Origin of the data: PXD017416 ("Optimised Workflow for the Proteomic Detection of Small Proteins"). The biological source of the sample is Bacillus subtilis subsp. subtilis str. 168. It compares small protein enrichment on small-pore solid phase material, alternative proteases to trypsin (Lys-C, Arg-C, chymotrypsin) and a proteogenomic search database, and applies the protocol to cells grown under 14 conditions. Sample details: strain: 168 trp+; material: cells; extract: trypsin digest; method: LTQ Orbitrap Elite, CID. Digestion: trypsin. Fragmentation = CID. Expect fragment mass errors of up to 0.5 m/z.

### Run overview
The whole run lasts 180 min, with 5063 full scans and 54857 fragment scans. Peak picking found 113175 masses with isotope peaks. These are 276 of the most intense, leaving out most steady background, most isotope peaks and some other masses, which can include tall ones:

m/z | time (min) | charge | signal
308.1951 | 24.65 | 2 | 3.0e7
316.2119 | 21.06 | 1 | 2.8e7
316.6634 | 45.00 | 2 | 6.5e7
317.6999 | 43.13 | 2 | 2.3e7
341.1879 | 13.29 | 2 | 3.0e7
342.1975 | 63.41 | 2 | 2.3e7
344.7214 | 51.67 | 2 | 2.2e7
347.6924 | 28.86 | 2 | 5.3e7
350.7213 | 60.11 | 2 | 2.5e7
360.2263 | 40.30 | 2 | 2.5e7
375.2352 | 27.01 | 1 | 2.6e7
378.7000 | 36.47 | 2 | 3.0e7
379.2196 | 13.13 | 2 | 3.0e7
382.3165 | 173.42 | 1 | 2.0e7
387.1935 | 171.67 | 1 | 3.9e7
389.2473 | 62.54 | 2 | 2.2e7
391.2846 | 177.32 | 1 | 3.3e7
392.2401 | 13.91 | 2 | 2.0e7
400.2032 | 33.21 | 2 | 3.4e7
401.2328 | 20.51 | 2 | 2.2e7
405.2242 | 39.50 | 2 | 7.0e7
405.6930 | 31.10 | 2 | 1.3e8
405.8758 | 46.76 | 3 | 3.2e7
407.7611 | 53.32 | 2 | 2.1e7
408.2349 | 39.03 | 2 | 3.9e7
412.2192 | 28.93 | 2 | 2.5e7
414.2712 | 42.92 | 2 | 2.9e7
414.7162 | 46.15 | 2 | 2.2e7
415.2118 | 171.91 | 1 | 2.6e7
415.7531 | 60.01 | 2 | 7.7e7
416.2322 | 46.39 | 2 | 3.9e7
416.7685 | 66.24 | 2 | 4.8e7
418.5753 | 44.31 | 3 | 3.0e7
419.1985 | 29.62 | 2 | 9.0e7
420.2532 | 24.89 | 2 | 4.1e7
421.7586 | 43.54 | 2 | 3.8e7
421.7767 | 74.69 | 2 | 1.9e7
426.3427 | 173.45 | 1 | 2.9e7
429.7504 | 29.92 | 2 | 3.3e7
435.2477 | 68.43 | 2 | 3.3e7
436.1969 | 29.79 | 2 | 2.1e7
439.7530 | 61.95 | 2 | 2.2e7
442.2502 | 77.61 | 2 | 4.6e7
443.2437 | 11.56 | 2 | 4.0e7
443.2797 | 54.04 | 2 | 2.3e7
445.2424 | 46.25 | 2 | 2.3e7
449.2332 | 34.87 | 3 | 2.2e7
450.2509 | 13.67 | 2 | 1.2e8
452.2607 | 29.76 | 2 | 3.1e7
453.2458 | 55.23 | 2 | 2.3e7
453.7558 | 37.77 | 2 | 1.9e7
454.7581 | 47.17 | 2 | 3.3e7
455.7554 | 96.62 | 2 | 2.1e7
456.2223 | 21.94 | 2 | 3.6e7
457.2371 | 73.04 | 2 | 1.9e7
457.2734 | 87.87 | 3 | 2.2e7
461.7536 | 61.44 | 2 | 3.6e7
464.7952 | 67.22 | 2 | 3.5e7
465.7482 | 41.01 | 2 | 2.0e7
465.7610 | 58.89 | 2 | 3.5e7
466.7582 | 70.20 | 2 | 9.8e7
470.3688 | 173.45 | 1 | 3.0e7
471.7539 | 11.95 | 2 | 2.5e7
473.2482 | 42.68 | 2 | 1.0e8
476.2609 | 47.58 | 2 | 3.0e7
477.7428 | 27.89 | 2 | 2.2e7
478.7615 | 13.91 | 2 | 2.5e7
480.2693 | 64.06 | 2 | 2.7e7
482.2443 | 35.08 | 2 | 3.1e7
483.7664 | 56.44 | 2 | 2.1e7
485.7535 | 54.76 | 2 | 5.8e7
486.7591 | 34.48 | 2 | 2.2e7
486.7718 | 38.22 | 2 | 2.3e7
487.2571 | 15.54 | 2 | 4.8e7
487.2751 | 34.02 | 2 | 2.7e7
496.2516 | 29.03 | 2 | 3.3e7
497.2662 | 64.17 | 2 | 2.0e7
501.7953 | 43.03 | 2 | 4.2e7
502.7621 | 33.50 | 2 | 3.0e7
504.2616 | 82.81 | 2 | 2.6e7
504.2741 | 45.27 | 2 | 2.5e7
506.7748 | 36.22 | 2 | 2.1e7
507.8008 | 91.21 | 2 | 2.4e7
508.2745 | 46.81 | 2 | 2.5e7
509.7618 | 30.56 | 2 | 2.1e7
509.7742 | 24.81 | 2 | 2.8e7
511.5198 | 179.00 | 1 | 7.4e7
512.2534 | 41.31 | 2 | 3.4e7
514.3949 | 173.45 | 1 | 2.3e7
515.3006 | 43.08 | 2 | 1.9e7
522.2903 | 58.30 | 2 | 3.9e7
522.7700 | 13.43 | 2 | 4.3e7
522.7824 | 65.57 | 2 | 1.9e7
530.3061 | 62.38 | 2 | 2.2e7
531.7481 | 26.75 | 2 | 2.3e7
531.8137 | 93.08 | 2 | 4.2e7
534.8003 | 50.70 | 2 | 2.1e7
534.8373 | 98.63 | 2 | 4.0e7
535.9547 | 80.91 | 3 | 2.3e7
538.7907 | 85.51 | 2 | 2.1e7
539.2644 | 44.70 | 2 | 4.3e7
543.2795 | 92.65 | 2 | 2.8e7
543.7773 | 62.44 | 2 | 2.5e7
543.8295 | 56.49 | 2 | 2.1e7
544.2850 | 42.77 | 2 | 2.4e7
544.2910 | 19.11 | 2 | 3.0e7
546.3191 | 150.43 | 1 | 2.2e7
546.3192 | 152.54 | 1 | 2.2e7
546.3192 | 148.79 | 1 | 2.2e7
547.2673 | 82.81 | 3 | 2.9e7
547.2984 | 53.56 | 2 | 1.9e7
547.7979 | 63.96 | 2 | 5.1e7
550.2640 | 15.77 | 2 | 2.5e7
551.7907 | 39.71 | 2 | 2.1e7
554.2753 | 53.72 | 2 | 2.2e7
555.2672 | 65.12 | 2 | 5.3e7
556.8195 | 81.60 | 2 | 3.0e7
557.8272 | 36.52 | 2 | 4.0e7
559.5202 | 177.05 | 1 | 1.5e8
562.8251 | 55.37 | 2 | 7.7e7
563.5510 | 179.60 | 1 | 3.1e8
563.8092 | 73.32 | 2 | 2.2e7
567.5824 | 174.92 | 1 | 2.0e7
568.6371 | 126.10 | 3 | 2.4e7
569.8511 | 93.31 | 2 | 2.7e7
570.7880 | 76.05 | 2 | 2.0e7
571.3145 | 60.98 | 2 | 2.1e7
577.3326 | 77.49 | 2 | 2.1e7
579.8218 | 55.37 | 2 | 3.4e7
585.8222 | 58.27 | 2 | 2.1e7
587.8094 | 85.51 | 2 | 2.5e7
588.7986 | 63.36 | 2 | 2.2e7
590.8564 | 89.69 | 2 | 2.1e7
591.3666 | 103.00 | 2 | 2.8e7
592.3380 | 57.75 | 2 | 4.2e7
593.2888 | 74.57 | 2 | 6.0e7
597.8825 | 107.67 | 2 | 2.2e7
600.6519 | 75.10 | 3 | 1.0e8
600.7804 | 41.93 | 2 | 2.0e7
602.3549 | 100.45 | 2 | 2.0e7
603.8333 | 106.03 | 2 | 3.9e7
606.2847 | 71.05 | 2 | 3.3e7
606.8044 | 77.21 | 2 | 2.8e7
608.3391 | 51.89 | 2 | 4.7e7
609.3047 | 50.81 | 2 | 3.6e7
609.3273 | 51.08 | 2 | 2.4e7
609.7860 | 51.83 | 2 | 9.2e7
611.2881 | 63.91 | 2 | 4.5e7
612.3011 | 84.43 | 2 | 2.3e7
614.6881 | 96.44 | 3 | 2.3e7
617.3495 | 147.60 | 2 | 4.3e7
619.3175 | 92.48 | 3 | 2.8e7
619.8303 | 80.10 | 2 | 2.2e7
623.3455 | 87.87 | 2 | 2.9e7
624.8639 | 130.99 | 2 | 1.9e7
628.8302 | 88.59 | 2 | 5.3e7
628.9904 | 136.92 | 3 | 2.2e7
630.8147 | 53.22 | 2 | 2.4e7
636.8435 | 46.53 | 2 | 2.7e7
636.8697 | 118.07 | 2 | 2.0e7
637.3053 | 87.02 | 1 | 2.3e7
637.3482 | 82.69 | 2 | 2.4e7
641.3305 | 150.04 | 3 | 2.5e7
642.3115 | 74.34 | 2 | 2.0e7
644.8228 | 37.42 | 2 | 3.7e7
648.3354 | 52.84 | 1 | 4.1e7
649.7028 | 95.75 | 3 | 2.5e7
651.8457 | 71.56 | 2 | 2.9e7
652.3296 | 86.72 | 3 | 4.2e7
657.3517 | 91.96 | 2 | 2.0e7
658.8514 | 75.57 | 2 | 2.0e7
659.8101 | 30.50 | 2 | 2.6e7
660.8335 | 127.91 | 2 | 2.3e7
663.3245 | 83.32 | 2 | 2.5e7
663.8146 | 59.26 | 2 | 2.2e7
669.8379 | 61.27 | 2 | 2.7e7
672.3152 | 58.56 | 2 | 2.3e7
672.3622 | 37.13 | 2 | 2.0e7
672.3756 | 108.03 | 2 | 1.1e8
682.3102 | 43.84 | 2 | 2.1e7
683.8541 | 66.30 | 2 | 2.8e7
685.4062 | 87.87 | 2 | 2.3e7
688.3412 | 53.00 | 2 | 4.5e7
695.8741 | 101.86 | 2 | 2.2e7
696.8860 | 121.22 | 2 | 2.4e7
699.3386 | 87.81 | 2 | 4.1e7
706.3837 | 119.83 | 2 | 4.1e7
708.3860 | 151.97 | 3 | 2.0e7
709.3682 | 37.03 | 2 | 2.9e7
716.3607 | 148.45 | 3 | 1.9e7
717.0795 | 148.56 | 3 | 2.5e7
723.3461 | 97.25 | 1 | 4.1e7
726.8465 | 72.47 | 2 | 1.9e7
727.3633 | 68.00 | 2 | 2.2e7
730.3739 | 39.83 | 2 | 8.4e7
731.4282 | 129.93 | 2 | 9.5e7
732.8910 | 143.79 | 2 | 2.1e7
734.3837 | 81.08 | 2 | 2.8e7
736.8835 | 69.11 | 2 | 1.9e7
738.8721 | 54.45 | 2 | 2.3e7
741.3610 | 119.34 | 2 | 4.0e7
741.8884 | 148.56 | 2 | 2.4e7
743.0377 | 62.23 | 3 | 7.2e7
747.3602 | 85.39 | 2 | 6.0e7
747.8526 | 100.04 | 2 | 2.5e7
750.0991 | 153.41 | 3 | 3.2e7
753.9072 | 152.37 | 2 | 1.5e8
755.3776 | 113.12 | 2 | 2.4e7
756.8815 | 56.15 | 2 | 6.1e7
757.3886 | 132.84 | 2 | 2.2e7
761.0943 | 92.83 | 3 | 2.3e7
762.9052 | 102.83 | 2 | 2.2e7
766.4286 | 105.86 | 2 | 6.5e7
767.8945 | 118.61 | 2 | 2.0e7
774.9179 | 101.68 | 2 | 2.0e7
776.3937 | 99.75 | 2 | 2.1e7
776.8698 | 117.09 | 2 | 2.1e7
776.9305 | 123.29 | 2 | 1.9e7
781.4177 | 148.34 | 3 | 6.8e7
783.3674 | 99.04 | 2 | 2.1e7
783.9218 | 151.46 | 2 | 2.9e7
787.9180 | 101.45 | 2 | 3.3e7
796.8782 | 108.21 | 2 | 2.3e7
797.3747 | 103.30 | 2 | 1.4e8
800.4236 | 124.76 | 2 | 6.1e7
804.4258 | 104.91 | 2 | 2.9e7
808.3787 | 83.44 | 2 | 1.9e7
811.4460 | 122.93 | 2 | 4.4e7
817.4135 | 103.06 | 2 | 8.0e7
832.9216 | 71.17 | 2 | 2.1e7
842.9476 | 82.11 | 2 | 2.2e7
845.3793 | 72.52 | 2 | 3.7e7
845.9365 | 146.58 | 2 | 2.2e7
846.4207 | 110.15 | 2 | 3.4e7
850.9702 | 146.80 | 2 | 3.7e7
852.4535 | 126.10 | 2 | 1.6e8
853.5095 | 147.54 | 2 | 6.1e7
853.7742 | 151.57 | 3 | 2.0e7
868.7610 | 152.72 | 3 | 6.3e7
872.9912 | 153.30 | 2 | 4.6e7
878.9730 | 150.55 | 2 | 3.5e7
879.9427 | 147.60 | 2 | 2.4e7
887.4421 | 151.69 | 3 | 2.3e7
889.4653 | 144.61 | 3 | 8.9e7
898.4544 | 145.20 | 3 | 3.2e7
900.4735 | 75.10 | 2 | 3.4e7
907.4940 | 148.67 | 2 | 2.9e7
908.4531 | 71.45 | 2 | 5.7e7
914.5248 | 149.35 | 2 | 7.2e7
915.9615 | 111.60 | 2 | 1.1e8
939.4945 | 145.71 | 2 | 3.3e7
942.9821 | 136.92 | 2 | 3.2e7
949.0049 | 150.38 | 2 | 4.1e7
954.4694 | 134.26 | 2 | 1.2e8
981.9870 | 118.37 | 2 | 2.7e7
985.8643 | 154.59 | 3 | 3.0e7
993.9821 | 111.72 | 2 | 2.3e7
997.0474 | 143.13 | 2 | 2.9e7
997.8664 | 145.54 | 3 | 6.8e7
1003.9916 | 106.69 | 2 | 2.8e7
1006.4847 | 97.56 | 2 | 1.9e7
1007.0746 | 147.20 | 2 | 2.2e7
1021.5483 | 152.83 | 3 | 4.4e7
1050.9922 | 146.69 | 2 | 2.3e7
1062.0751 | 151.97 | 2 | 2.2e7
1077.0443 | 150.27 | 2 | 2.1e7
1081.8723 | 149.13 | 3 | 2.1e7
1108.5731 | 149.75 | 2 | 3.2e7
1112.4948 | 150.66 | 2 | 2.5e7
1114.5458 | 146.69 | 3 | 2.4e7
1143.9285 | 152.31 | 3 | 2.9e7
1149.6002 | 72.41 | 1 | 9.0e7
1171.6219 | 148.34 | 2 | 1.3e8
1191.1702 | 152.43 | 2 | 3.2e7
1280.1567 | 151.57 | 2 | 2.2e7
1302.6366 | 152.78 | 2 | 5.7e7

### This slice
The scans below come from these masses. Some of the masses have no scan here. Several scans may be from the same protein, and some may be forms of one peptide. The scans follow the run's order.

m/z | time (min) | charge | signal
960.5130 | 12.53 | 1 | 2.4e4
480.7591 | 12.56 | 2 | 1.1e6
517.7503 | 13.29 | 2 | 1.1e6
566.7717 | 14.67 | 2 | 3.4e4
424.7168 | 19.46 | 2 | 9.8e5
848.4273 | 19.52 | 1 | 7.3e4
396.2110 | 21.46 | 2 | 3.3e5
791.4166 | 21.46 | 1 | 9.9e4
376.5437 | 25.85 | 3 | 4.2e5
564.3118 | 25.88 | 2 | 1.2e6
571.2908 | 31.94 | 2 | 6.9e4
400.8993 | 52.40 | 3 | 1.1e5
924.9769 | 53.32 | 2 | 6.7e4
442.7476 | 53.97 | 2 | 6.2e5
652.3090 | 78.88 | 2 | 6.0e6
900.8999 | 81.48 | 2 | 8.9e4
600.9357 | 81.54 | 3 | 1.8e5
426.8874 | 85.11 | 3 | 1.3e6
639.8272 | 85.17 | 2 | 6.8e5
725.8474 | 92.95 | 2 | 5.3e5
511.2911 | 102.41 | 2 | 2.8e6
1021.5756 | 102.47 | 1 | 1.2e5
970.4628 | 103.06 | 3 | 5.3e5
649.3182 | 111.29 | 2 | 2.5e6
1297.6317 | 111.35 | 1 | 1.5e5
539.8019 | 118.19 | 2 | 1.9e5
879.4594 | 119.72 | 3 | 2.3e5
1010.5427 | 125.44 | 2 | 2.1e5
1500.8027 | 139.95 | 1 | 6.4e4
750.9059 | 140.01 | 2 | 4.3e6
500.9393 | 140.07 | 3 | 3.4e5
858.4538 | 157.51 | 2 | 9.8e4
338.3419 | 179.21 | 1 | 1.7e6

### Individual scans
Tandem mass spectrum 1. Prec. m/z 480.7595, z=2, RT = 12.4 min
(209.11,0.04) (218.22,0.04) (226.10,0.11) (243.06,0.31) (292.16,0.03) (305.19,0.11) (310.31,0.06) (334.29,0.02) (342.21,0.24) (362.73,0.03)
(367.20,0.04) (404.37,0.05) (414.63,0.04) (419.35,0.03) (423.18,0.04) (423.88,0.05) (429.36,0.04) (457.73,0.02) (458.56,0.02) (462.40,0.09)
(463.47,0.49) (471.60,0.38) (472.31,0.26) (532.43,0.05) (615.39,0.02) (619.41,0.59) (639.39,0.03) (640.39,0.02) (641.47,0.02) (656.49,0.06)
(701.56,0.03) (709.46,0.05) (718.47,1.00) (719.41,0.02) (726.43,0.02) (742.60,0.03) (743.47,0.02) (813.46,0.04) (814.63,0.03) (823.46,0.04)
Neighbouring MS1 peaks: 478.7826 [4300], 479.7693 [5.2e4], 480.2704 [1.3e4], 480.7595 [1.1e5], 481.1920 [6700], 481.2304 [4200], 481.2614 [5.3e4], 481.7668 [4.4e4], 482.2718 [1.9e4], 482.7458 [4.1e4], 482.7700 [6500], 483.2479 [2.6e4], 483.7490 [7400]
Suggested sequence: NQVSQVSAK (99%)
Protein: Carbamoyl phosphate synthase pyrimidine-specific small chain (pyrAA, P25993)
What each peak is: 718.47 (y7) | 619.41 (y6) | 471.60 (prec-H2O 2+) | 243.06 (b2) | 342.21 (b3) | 226.10 (b2-NH3) | 305.19 (y3) | 656.49 (b6) | 310.31 (y6 2+) | 423.88 (y8 2+) | 532.43 (y5) | 404.37 (y4) | 218.22 (y2) | 429.36 (b4) | 639.39 (b6-NH3) | 726.43 (b7-NH3) | 719.41 (y7 M+1)

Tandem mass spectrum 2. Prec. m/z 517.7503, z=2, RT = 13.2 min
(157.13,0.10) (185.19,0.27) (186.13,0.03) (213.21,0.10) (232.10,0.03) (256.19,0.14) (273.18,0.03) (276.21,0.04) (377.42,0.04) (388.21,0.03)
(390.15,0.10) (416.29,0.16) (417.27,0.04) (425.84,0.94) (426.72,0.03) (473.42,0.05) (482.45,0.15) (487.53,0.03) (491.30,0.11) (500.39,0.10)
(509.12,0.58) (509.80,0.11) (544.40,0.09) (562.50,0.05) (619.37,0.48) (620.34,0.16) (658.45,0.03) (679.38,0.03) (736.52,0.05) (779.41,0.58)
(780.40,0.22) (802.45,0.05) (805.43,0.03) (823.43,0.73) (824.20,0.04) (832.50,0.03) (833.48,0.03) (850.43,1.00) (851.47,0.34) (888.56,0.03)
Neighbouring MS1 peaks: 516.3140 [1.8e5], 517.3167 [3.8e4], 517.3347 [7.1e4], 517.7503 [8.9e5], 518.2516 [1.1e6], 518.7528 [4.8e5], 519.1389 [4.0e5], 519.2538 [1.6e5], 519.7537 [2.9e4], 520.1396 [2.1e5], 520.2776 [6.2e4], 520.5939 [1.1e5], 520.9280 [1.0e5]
Suggested sequence: ALAC[+57.0215]GANTEK (99%)
Protein: Carbamoyl phosphate synthase pyrimidine-specific small chain (pyrAA, P25993)
What each peak is: 850.43 (y8) | 425.84 (y8 2+) | 509.12 (prec-H2O 2+) | 779.41 (y7) | 619.37 (y6) | 851.47 (y8 M+1) | 185.19 (b2) | 780.40 (y7 M+1) | 620.34 (y6 M+1) | 416.29 (b4) | 482.45 (y9 2+) | 256.19 (b3) | 491.30 (y4) | 157.13 (a2) | 390.15 (y7 2+) | 544.40 (b6) | 377.42 (y3) | 417.27 (b4 M+1) | 276.21 (y2) | 388.21 (a4) | 888.56 (b9) | 658.45 (b7) | 833.48 (y8-NH3) | 832.50 (y8-H2O)

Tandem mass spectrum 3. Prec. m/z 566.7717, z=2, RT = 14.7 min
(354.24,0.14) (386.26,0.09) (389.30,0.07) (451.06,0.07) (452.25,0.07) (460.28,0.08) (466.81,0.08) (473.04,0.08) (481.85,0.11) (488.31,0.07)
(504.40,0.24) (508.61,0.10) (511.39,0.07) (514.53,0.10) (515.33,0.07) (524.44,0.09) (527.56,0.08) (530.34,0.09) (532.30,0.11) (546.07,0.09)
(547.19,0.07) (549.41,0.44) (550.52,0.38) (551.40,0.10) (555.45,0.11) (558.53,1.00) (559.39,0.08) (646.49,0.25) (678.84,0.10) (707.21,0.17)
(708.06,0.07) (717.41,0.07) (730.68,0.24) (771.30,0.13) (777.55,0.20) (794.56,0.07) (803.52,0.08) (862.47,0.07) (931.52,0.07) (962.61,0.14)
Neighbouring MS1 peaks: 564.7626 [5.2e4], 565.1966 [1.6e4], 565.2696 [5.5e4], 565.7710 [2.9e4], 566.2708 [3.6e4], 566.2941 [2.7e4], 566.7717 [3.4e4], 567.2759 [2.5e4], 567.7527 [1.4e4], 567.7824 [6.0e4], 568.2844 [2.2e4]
Suggested sequence: no peptide assigned

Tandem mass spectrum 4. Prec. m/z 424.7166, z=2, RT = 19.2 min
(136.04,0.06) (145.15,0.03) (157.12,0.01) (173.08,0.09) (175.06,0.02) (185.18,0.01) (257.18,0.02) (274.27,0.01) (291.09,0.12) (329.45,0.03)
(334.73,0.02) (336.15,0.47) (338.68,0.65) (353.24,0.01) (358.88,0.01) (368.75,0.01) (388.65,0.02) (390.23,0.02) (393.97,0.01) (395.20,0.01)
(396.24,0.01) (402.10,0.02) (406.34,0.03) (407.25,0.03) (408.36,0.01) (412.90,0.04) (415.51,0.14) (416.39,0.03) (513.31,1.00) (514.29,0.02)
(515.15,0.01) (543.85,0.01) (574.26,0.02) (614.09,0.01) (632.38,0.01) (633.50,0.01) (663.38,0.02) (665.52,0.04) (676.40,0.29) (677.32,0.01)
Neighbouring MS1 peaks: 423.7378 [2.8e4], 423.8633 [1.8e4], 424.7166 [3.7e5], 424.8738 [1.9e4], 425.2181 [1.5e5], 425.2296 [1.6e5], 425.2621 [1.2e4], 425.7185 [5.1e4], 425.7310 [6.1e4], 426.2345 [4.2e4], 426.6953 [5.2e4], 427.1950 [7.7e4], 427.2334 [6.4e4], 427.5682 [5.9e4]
Suggested sequence: TAYPSPGR (99%)
Protein: Carbamoyl phosphate synthase pyrimidine-specific small chain (pyrAA, P25993)
What each peak is: 513.31 (y5) | 338.68 (y6 2+) | 336.15 (b3) | 676.40 (y6) | 415.51 (prec-H2O 2+) | 173.08 (b2) | 136.04 (imm. Y) | 145.15 (a2) | 257.18 (y5 2+) | 514.29 (y5 M+1) | 677.32 (y6 M+1)

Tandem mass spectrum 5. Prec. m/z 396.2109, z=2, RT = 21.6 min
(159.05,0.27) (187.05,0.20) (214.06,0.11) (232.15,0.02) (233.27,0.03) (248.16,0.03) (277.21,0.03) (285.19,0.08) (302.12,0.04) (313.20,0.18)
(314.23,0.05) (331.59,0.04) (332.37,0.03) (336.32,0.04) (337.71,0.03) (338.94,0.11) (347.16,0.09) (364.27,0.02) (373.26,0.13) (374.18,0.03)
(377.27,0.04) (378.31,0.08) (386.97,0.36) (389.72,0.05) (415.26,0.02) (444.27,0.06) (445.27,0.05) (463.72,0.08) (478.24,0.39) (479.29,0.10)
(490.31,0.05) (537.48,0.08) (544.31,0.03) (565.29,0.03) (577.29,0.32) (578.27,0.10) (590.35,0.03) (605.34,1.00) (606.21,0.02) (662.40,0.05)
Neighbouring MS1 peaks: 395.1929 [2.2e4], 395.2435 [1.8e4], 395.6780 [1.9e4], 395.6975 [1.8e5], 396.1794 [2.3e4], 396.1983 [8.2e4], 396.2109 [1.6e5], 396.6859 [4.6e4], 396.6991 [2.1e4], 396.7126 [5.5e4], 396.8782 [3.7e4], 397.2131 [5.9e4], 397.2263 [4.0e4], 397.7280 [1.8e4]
Suggested sequence: SVDIETK (95%)
Protein: Chorismate synthase (aroC, P31104)
What each peak is: 605.34 (y5) | 386.97 (prec-H2O 2+) | 159.05 (a2) | 187.05 (b2) | 490.31 (y4) | 302.12 (b3) | 377.27 (y3) | 544.31 (b5) | 248.16 (y2) | 415.26 (b4) | 606.21 (y5 M+1)

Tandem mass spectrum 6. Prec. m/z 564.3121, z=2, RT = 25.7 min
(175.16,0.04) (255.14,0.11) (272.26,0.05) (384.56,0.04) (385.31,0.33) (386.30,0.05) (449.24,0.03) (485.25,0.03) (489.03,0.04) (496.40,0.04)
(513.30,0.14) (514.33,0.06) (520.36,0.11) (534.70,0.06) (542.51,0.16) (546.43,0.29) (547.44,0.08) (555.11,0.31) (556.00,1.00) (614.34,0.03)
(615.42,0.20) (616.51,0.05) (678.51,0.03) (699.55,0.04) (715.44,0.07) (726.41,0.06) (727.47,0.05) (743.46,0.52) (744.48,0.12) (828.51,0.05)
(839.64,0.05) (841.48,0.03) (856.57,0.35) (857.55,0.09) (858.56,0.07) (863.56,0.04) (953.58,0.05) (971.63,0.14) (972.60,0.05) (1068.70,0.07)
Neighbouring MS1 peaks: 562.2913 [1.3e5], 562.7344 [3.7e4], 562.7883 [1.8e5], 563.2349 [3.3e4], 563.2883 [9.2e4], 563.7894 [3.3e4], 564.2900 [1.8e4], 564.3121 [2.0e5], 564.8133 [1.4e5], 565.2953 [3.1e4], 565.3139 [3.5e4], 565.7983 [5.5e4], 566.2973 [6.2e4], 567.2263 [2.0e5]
Suggested sequence: RLNETELPR (99%)
Protein: Carbamoyl phosphate synthase pyrimidine-specific small chain (pyrAA, P25993)
What each peak is: 743.46 (b6) | 856.57 (b7) | 385.31 (y3) | 555.11 (prec-H2O 2+) | 615.42 (y5) | 513.30 (b4) | 971.63 (y8) | 744.48 (y6) | 255.14 (y2-NH3) | 857.55 (b7 M+1) | 715.44 (a6) | 828.51 (a7) | 972.60 (y8 M+1) | 386.30 (y3 M+1) | 839.64 (b7-NH3) | 616.51 (y5 M+1) | 272.26 (y2) | 175.16 (y1) | 841.48 (y7-NH3) | 614.34 (b5)

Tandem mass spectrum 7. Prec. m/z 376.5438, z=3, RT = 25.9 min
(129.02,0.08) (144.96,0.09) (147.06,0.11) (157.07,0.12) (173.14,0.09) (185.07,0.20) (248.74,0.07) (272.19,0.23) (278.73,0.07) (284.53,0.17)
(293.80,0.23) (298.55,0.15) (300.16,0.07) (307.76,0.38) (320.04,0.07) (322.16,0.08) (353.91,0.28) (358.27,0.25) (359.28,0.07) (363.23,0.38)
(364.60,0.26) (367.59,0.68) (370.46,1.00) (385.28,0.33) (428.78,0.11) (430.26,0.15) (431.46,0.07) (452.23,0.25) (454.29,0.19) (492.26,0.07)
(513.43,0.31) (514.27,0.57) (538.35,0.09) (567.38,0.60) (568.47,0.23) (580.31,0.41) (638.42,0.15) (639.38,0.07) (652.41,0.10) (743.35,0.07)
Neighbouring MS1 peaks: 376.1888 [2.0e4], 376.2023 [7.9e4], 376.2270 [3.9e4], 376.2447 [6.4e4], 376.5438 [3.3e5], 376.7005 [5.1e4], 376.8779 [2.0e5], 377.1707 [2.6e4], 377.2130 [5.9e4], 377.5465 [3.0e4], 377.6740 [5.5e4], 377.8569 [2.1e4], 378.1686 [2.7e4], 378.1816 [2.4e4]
Same neutral mass as scan 6, at another charge and at about the same time. Shared peaks include scan 6's b4, b6, y2 and y3.
Suggested sequence: RLNETELPR (95%)
Protein: Carbamoyl phosphate synthase pyrimidine-specific small chain (pyrAA, P25993)
What each peak is: 370.46 (prec-H2O 3+) | 514.27 (y4) | 307.76 (b5 2+) | 363.23 (b6-H2O 2+) | 385.28 (y3) | 513.43 (b4) | 272.19 (y2) | 157.07 (y1-H2O) | 428.78 (b7 2+) | 129.02 (a1) | 743.35 (b6)

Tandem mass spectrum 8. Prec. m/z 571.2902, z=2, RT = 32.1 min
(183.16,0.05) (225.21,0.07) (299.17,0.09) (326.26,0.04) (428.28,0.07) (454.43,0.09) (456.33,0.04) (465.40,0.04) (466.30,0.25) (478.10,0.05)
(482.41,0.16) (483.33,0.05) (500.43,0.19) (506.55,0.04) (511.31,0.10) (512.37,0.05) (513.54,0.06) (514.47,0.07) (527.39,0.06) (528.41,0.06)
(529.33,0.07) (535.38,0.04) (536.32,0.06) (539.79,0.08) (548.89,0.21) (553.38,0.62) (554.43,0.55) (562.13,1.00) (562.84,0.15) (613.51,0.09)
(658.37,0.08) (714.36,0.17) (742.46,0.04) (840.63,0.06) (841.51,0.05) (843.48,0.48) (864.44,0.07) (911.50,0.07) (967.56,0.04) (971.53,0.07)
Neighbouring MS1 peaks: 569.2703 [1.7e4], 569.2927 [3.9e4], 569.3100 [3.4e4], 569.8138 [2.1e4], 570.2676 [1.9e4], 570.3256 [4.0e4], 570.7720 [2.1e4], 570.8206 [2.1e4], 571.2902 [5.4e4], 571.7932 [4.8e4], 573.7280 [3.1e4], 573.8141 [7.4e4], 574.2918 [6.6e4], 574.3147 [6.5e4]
Suggested sequence: [+57.0215]-IQETFPGHR (70%)
Protein: Inositol-1-monophosphatase (suhB, Q45499), if the peptide is right
What each peak is: 562.13 (prec-H2O 2+) | 843.48 (y7) | 466.30 (y4) | 714.36 (y6) | 511.31 (b4-H2O) | 613.51 (y5) | 299.17 (b2) | 658.37 (b5-H2O) | 428.28 (b3) | 529.33 (b4) | 971.53 (y8) | 967.56 (b8)

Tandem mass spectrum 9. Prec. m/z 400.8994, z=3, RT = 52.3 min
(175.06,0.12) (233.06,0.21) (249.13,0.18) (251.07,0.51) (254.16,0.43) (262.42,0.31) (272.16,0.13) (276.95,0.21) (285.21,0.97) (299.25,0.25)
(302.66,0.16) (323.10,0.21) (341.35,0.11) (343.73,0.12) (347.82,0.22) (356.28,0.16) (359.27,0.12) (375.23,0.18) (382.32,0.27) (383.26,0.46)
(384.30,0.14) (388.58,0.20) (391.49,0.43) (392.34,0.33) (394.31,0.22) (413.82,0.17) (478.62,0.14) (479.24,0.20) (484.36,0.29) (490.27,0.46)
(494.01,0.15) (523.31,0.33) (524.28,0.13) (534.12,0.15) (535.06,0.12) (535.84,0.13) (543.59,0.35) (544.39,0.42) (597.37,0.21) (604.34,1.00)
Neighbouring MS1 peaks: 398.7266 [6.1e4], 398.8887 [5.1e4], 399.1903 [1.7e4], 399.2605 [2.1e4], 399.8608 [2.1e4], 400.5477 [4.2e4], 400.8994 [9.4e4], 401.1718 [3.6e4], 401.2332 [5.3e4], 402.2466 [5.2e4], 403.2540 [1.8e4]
Suggested sequence: LKEIINDIDK (99%)
Protein: UPF0750 membrane protein YdeO (ydeO, P96672)
What each peak is: 604.34 (y5) | 490.27 (y4) | 544.39 (y9 2+) | 484.36 (b4) | 299.25 (b5 2+) | 597.37 (b5) | 375.23 (y3) | 413.82 (b7 2+) | 302.66 (y5 2+) | 356.28 (b6 2+) | 359.27 (y6 2+)

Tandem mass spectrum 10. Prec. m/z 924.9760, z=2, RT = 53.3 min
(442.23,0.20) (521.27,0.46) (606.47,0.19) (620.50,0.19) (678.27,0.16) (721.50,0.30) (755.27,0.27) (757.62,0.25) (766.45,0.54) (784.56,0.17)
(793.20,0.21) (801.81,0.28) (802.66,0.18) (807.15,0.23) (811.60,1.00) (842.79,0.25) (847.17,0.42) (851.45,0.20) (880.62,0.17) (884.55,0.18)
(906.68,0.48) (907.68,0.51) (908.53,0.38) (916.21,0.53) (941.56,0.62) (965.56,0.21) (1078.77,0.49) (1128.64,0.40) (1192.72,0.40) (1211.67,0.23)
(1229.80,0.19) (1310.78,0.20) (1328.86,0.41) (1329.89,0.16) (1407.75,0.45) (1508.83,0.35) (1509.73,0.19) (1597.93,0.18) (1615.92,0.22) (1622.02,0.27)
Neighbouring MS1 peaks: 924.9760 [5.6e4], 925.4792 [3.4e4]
Suggested sequence: [+57.0215]-VALTSQNHGYTVSSISK (85%)
Protein: Carbamoyl phosphate synthase pyrimidine-specific small chain (pyrAA, P25993)
What each peak is: 811.60 (y15 2+) | 941.56 (y9) | 916.21 (prec-H2O 2+) | 1078.77 (y10) | 521.27 (y5) | 1407.75 (y13) | 847.17 (y16 2+) | 1328.86 (b12) | 1128.64 (b10) | 1192.72 (y11) | 1508.83 (y14) | 721.50 (y7) | 1622.02 (y15) | 755.27 (y14 2+) | 1211.67 (b11-H2O) | 1615.92 (b15) | 965.56 (b9) | 442.23 (b4) | 1310.78 (b12-H2O) | 1509.73 (y14 M+1) | 620.50 (y6) | 1229.80 (b11) | 884.55 (y8) | 1597.93 (b15-H2O) | 1329.89 (b12 M+1)

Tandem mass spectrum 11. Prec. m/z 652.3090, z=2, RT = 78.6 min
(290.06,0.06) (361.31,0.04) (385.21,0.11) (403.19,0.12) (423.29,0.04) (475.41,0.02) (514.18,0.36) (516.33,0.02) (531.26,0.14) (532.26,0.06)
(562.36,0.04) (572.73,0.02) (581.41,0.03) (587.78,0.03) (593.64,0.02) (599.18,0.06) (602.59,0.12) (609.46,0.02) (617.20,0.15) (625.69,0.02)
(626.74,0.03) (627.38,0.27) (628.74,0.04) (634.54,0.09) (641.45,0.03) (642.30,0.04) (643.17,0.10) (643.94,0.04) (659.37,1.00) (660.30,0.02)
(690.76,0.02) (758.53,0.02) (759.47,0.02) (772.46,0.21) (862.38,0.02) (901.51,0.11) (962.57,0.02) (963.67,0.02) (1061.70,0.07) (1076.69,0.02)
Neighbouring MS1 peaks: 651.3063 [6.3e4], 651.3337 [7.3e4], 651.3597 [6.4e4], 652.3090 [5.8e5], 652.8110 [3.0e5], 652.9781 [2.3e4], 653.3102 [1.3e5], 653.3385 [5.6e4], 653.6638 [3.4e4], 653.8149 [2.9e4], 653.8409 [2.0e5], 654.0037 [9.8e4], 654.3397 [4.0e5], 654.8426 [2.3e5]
Suggested sequence: ELC[+57.0215]ELPSNWR (99%)
Protein: Carbamoyl phosphate synthase pyrimidine-specific small chain (pyrAA, P25993)
What each peak is: 659.37 (y5) | 514.18 (b4-H2O) | 627.38 (b5-H2O) | 772.46 (y6) | 531.26 (y8 2+) | 403.19 (b3) | 385.21 (b3-H2O) | 901.51 (y7) | 643.17 (prec-H2O 2+) | 532.26 (b4) | 361.31 (y2) | 562.36 (y4) | 642.30 (y5-NH3) | 641.45 (y5-H2O) | 587.78 (y9 2+) | 660.30 (y5 M+1)

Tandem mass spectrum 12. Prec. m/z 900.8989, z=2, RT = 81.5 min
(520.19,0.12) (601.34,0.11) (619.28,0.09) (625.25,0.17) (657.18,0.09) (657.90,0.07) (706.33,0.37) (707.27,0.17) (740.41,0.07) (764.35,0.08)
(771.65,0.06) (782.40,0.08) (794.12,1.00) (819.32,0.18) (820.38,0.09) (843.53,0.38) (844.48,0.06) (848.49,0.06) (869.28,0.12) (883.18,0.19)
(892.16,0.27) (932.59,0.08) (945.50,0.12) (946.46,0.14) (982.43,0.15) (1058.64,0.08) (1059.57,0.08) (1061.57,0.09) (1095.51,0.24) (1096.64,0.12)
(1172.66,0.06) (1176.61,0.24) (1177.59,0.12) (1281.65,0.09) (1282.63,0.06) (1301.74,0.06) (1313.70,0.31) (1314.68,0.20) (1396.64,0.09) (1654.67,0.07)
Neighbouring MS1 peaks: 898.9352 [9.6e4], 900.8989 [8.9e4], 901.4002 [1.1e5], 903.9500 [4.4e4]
Suggested sequence: N[+0.9840]GSEVHDEIIWDEEK (95%)
Protein: Chorismate synthase (aroC, P31104)
What each peak is: 843.53 (y14 2+) | 706.33 (y5) | 1313.70 (y10) | 892.16 (prec-H2O 2+) | 1095.51 (b10) | 1176.61 (y9) | 1314.68 (y10 M+1) | 819.32 (y6) | 707.27 (y5 M+1) | 625.25 (b6) | 982.43 (b9) | 869.28 (b8) | 520.19 (y4) | 1177.59 (y9 M+1) | 1096.64 (b10 M+1) | 1396.64 (b12) | 1281.65 (b11) | 820.38 (y6 M+1) | 1061.57 (y8) | 657.18 (y10 2+) | 932.59 (y7) | 1654.67 (b14) | 740.41 (b7) | 1282.63 (b11 M+1) | 771.65 (y12 2+)

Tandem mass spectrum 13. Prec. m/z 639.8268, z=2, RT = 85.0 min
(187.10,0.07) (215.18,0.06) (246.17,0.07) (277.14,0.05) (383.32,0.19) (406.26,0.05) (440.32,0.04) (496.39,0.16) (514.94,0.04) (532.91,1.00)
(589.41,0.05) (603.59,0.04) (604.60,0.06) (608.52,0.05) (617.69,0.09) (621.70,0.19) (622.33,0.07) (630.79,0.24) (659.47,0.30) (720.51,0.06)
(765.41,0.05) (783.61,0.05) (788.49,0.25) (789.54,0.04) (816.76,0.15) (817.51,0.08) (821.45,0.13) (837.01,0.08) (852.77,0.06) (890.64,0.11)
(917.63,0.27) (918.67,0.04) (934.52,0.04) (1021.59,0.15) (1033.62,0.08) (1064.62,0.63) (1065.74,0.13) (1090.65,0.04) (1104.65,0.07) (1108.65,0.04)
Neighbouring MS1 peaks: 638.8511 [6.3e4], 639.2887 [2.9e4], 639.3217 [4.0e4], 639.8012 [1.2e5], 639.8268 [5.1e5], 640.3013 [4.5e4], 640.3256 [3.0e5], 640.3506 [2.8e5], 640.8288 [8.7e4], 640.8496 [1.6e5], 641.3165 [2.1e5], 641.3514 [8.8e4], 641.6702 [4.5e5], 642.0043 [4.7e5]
Suggested sequence: TIFEEYLHAR (99%)
Protein: Inositol-1-monophosphatase (suhB, Q45499)
What each peak is: 532.91 (y8 2+) | 1064.62 (y8) | 659.47 (y5) | 917.63 (y7) | 788.49 (y6) | 630.79 (prec-H2O 2+) | 383.32 (y3) | 496.39 (y4) | 1065.74 (y8 M+1) | 1033.62 (b8) | 187.10 (a2) | 1104.65 (b9) | 246.17 (y2) | 215.18 (b2) | 783.61 (b6) | 589.41 (y9 2+) | 765.41 (b6-H2O) | 918.67 (y7 M+1) | 789.54 (y6 M+1)

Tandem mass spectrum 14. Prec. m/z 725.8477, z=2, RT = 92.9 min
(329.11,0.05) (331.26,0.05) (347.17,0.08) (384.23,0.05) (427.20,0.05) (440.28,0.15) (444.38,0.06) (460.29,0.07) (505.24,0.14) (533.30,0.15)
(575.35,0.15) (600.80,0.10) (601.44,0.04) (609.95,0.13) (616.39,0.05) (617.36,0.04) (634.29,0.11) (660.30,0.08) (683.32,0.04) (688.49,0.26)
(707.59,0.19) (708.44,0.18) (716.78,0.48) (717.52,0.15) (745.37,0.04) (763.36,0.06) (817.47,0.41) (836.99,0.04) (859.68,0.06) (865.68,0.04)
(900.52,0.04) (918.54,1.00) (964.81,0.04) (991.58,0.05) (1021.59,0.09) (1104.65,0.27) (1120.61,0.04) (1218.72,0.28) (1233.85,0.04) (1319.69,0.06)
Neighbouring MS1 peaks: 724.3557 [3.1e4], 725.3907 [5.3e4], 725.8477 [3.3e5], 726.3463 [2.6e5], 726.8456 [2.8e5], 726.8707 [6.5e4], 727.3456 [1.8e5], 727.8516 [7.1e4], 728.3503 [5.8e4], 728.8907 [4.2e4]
Suggested sequence: MTNWTEIDEIAK (99%)
Protein: Inositol-1-monophosphatase (suhB, Q45499)
What each peak is: 918.54 (y8) | 716.78 (prec-H2O 2+) | 817.47 (y7) | 1218.72 (y10) | 1104.65 (y9) | 688.49 (y6) | 575.35 (y5) | 533.30 (b4) | 505.24 (a4) | 609.95 (y10 2+) | 634.29 (b5) | 600.80 (y10-H2O 2+) | 660.30 (y11 2+) | 347.17 (b3) | 460.29 (y4) | 763.36 (b6) | 1319.69 (y11) | 616.39 (b5-H2O) | 991.58 (b8) | 331.26 (y3) | 329.11 (b3-H2O) | 745.37 (b6-H2O) | 1120.61 (b9) | 900.52 (y8-H2O)

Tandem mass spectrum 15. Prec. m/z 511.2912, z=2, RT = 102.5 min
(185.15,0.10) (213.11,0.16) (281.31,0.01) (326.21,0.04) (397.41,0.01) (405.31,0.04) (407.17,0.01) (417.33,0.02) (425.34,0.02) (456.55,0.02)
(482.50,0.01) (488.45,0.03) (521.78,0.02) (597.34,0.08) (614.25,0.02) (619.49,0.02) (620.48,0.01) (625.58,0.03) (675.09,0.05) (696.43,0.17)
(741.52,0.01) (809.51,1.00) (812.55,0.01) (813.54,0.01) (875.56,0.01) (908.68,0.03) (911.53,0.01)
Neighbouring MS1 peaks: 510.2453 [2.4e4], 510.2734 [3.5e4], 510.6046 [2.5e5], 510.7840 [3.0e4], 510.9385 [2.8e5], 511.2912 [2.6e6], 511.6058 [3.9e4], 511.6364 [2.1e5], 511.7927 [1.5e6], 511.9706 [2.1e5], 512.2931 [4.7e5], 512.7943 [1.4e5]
Suggested sequence: IVLVDFGMK (99%)
Protein: Carbamoyl phosphate synthase pyrimidine-specific small chain (pyrAA, P25993)
What each peak is: 809.51 (y7) | 696.43 (y6) | 213.11 (b2) | 185.15 (a2) | 597.34 (y5) | 326.21 (b3) | 405.31 (y7 2+) | 908.68 (y8) | 425.34 (b4) | 875.56 (b8)

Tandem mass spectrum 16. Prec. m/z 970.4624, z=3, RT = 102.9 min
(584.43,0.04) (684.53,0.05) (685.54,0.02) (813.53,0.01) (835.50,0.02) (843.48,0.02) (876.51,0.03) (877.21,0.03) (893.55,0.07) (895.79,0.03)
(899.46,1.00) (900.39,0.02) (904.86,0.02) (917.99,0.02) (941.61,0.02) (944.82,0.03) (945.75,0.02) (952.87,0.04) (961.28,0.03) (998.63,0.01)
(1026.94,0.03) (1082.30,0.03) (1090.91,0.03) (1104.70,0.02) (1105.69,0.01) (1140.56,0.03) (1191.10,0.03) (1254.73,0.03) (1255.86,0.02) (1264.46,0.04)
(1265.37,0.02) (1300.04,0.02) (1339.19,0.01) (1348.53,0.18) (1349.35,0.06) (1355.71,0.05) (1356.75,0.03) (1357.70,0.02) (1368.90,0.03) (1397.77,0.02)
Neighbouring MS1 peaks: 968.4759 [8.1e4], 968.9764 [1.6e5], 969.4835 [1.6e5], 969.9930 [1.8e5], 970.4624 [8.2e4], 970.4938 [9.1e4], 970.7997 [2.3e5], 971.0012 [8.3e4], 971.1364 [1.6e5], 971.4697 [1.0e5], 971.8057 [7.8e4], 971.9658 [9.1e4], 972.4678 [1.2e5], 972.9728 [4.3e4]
Suggested sequence: TLPAFTVQYHPEASPGPEDANHLFDR (90%)
Protein: Carbamoyl phosphate synthase pyrimidine-specific small chain (pyrAA, P25993)
What each peak is: 899.46 (y24 3+) | 1348.53 (y24 2+) | 876.51 (y16 2+)

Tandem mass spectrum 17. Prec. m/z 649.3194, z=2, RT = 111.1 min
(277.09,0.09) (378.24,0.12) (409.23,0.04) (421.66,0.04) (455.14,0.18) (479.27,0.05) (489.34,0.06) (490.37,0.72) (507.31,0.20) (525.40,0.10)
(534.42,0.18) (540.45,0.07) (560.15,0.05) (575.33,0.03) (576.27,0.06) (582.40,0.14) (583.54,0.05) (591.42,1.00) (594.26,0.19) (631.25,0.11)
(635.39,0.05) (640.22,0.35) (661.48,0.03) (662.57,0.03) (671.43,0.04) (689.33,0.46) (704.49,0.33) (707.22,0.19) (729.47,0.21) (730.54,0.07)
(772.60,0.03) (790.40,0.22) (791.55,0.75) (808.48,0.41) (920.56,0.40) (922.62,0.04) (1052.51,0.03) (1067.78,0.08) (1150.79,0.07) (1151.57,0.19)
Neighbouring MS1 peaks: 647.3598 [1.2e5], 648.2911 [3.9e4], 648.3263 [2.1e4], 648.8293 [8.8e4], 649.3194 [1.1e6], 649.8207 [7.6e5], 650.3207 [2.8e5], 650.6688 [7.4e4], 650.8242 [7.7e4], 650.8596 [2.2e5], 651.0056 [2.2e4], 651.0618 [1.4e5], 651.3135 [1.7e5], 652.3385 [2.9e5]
Suggested sequence: DDFESITPFVK (99%)
Protein: Carbamoyl phosphate synthase pyrimidine-specific small chain (pyrAA, P25993)
What each peak is: 591.42 (y5) | 791.55 (y7) | 490.37 (y4) | 689.33 (b6-H2O) | 808.48 (b7) | 920.56 (y8) | 640.22 (prec-H2O 2+) | 704.49 (y6) | 790.40 (b7-H2O) | 507.31 (b4) | 707.22 (b6) | 1151.57 (b10) | 594.26 (b5) | 534.42 (y9 2+) | 378.24 (b3) | 525.40 (y9-H2O 2+) | 1067.78 (y9) | 489.34 (b4-H2O) | 576.27 (b5-H2O) | 479.27 (a4) | 1052.51 (b9)

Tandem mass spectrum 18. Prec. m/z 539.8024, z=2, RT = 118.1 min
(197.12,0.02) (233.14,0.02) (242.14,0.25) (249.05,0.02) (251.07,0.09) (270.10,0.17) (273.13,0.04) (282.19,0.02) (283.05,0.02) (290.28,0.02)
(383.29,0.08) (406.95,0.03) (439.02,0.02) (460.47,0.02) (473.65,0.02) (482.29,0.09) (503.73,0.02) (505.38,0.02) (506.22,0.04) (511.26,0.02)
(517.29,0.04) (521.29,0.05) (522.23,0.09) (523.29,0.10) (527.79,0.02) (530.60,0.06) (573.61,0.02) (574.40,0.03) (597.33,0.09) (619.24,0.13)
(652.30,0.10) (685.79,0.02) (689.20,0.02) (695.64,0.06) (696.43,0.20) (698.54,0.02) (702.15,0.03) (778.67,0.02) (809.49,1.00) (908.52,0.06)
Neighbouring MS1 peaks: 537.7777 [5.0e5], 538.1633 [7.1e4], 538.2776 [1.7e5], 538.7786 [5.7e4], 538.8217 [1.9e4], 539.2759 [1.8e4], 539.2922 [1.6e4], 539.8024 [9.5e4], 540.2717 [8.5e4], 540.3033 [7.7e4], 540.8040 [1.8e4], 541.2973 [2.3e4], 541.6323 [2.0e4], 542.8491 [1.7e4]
Against scan 15, this peptide measures about 57.02 Da heavier. The peaks in common include that scan's y5, y6, y7 and y8. Shifted by that mass: scan 15's b2 to 270.10, b3 to 383.29.
Suggested sequence: [+57.0215]-IVLVDFGMK (80%)
Protein: Carbamoyl phosphate synthase pyrimidine-specific small chain (pyrAA, P25993), if the peptide is right
What each peak is: 809.49 (y7) | 696.43 (y6) | 270.10 (b2) | 482.29 (y4) | 597.33 (y5) | 383.29 (b3) | 908.52 (y8) | 290.28 (y5-H2O 2+)

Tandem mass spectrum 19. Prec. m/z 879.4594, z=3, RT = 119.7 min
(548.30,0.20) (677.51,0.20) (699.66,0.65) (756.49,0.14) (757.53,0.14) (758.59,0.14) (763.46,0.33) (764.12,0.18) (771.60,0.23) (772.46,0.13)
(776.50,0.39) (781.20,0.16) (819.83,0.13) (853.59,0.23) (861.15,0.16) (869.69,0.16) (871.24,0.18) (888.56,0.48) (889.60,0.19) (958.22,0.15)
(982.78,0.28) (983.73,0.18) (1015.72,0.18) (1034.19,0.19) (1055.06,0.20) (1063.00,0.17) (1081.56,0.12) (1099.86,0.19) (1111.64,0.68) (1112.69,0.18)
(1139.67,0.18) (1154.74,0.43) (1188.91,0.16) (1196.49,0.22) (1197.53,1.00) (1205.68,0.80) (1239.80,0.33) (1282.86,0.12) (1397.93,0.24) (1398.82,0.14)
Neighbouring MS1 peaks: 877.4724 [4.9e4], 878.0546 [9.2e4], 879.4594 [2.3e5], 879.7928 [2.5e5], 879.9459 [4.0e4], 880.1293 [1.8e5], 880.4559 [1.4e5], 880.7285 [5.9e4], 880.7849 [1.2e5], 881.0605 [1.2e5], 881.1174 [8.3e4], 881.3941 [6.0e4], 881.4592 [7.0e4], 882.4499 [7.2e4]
Suggested sequence: NITAEEVLQLKPDGIMLSNGPGDPK (90%)
Protein: Carbamoyl phosphate synthase pyrimidine-specific small chain (pyrAA, P25993)
What each peak is: 1197.53 (b23 2+) | 699.66 (y14 2+) | 1154.74 (y22 2+) | 763.46 (y15 2+) | 1239.80 (b11) | 1397.93 (y14) | 853.59 (b8-NH3) | 771.60 (y8) | 1034.19 (b19 2+) | 1139.67 (b22 2+) | 1015.72 (y10) | 1063.00 (b20 2+) | 1398.82 (y14 M+1) | 772.46 (y8 M+1)

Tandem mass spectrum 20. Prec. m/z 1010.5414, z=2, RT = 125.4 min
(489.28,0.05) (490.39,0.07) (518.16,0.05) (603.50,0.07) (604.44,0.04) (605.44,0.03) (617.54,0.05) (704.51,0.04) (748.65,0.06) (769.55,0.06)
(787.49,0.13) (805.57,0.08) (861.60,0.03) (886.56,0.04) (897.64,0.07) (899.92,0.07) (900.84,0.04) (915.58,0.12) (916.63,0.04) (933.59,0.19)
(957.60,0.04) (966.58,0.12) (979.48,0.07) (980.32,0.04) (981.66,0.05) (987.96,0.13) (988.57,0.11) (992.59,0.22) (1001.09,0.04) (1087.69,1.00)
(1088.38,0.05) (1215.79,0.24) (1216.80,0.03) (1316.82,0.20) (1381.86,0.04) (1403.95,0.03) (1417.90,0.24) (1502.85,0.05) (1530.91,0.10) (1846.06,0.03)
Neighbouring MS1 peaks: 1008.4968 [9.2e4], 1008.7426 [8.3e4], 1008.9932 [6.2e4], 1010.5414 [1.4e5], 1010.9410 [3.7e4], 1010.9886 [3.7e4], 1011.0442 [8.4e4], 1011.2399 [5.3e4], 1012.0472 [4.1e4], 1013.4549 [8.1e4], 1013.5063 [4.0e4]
Suggested sequence: TFQIITTQPELMVETIR (99%)
Protein: UPF0750 membrane protein YdeO (ydeO, P96672)
What each peak is: 1087.69 (y9) | 1215.79 (y10) | 1417.90 (y12) | 1316.82 (y11) | 933.59 (b8) | 787.49 (b7-H2O) | 915.58 (b8-H2O) | 1530.91 (y13) | 805.57 (b7) | 603.50 (b5) | 490.39 (b4) | 748.65 (y6) | 1502.85 (b13) | 617.54 (y5) | 704.51 (b6) | 886.56 (y15 2+) | 1216.80 (y10 M+1) | 1403.95 (b12) | 861.60 (y7) | 1846.06 (b16)

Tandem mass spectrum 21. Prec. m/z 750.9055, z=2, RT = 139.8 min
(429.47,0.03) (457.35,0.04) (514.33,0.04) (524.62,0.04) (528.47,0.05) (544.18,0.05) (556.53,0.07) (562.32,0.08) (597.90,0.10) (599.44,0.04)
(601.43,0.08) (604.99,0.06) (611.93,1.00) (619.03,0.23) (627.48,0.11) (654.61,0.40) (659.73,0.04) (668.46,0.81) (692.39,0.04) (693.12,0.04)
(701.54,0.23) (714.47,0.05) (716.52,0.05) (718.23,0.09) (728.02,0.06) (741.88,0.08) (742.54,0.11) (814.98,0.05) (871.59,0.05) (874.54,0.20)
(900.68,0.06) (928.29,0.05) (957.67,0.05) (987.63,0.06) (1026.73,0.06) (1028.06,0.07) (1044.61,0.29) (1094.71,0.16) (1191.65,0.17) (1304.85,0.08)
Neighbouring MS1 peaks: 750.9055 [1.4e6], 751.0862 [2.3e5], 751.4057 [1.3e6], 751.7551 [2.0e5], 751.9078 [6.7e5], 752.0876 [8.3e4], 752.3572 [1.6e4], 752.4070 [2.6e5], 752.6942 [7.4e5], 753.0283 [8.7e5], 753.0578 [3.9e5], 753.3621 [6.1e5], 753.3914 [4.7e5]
Suggested sequence: VPLFGIC[+57.0215]LGHQLF (99%)
Protein: Carbamoyl phosphate synthase pyrimidine-specific small chain (pyrAA, P25993)
What each peak is: 611.93 (b11 2+) | 668.46 (b12 2+) | 1044.61 (y9) | 701.54 (y12 2+) | 874.54 (y7) | 1191.65 (y10) | 1094.71 (b10) | 627.48 (b6) | 1304.85 (y11) | 601.43 (y5) | 987.63 (y8) | 900.68 (b8) | 714.47 (y6) | 957.67 (b9) | 599.44 (a6) | 514.33 (b5) | 457.35 (b4) | 429.47 (a4)

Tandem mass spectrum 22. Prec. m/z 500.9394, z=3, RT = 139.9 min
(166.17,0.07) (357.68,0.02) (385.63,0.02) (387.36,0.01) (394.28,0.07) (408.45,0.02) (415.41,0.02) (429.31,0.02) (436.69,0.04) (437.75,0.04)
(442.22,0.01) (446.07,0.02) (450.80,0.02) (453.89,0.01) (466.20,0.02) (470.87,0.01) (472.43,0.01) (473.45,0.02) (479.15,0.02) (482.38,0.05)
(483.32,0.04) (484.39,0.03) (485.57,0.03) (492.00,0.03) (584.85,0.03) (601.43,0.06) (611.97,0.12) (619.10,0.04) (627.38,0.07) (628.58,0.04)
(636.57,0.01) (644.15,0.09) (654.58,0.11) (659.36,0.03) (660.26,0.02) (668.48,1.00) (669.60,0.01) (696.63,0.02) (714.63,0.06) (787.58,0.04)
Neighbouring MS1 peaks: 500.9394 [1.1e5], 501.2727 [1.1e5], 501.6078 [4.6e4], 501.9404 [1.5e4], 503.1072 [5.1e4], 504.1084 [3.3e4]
Same neutral mass as scan 21, at another charge and at about the same time. Shared peaks include scan 21's b6, b11 2+, b12 2+, y5 and y6.
Suggested sequence: VPLFGIC[+57.0215]LGHQLF (90%)
Protein: Carbamoyl phosphate synthase pyrimidine-specific small chain (pyrAA, P25993)
What each peak is: 668.48 (b12 2+) | 611.97 (b11 2+) | 644.15 (y11-H2O 2+) | 166.17 (y1) | 627.38 (b6) | 394.28 (b7 2+) | 714.63 (y6) | 601.43 (y5) | 787.58 (b7) | 437.75 (y7 2+) | 450.80 (b8 2+)

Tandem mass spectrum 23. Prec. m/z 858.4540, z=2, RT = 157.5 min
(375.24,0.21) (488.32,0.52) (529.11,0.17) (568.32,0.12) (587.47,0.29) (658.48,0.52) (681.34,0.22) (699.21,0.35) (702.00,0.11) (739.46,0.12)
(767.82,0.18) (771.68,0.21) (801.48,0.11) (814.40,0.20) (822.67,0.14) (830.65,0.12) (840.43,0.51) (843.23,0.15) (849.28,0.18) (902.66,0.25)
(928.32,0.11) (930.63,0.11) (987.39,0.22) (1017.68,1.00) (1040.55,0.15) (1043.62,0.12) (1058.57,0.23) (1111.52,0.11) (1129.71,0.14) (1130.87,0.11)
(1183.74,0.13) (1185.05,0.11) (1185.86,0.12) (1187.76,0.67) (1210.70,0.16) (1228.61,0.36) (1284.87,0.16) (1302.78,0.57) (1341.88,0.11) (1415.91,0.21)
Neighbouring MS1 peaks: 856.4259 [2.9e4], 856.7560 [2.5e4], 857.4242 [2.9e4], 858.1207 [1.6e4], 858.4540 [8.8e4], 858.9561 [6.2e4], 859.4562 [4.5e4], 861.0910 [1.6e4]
Suggested sequence: N[+0.9840]GGALDGIDMLAVLLSR (95%)
Protein: UPF0750 membrane protein YdeO (ydeO, P96672)
What each peak is: 1017.68 (y9) | 1187.76 (y11) | 1302.78 (y12) | 488.32 (y4) | 658.48 (y6) | 1228.61 (b13) | 587.47 (y5) | 902.66 (y8) | 1058.57 (b11) | 681.34 (b8-H2O) | 1415.91 (y13) | 375.24 (y3) | 771.68 (y7) | 814.40 (b9) | 1210.70 (b13-H2O) | 1040.55 (b11-H2O) | 1129.71 (b12) | 568.32 (b7-H2O) | 1341.88 (b14) | 1111.52 (b12-H2O)

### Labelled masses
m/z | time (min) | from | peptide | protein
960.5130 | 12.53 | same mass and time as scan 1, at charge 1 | NQVSQVSAK | pyrAA
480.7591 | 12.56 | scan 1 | NQVSQVSAK | pyrAA
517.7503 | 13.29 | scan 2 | ALAC[+57.0215]GANTEK | pyrAA
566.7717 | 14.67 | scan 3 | unknown | -
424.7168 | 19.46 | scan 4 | TAYPSPGR | pyrAA
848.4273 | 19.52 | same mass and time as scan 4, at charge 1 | TAYPSPGR | pyrAA
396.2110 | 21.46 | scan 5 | SVDIETK | aroC
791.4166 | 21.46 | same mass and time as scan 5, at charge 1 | SVDIETK | aroC
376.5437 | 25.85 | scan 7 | RLNETELPR | pyrAA
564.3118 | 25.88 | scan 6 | RLNETELPR | pyrAA
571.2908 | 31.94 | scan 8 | [+57.0215]-IQETFPGHR (uncertain) | suhB, if the peptide is right
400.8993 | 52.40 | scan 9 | LKEIINDIDK | ydeO
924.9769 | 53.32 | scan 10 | [+57.0215]-VALTSQNHGYTVSSISK | pyrAA
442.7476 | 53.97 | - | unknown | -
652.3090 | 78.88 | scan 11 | ELC[+57.0215]ELPSNWR | pyrAA
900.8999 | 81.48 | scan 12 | N[+0.9840]GSEVHDEIIWDEEK | aroC
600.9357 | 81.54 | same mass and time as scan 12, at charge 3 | N[+0.9840]GSEVHDEIIWDEEK | aroC
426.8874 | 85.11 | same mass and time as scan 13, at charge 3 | TIFEEYLHAR | suhB
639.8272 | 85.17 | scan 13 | TIFEEYLHAR | suhB
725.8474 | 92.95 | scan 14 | MTNWTEIDEIAK | suhB
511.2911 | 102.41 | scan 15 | IVLVDFGMK | pyrAA
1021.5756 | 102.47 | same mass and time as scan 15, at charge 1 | IVLVDFGMK | pyrAA
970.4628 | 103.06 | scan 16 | TLPAFTVQYHPEASPGPEDANHLFDR | pyrAA
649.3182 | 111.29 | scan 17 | DDFESITPFVK | pyrAA
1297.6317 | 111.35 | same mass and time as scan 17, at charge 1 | DDFESITPFVK | pyrAA
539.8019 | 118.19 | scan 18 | [+57.0215]-IVLVDFGMK (uncertain) | pyrAA, if the peptide is right
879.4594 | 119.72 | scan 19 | NITAEEVLQLKPDGIMLSNGPGDPK | pyrAA
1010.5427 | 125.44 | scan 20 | TFQIITTQPELMVETIR | ydeO
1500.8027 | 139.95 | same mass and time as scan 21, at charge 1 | VPLFGIC[+57.0215]LGHQLF | pyrAA
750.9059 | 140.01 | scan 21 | VPLFGIC[+57.0215]LGHQLF | pyrAA
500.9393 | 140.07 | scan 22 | VPLFGIC[+57.0215]LGHQLF | pyrAA
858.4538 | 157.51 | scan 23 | N[+0.9840]GGALDGIDMLAVLLSR | ydeO
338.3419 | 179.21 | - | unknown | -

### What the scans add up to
- Scans 1, 2, 4, 6, 7, 10, 11, 15, 16, 17, 19, 21 and 22: 11 peptides of Carbamoyl phosphate synthase pyrimidine-specific small chain (pyrAA, P25993). These scans cover residues 66-76, 82-91, 143-168, 172-180, 200-224, 240-262, 282-298 and 320-345 of its 364 residues. Scan 18 may belong here too.
- Scans 5 and 12: 2 peptides of Chorismate synthase (aroC, P31104). These scans cover residues 270-284 and 324-330 of its 390 residues.
- Scans 9, 20 and 23: 3 peptides of UPF0750 membrane protein YdeO (ydeO, P96672). These scans cover residues 134-150, 206-222 and 258-267 of its 290 residues.
- Scans 13 and 14: 2 peptides of Inositol-1-monophosphatase (suhB, Q45499). These scans cover residues 1-12 and 255-264 of its 265 residues. Scan 8 may belong here too.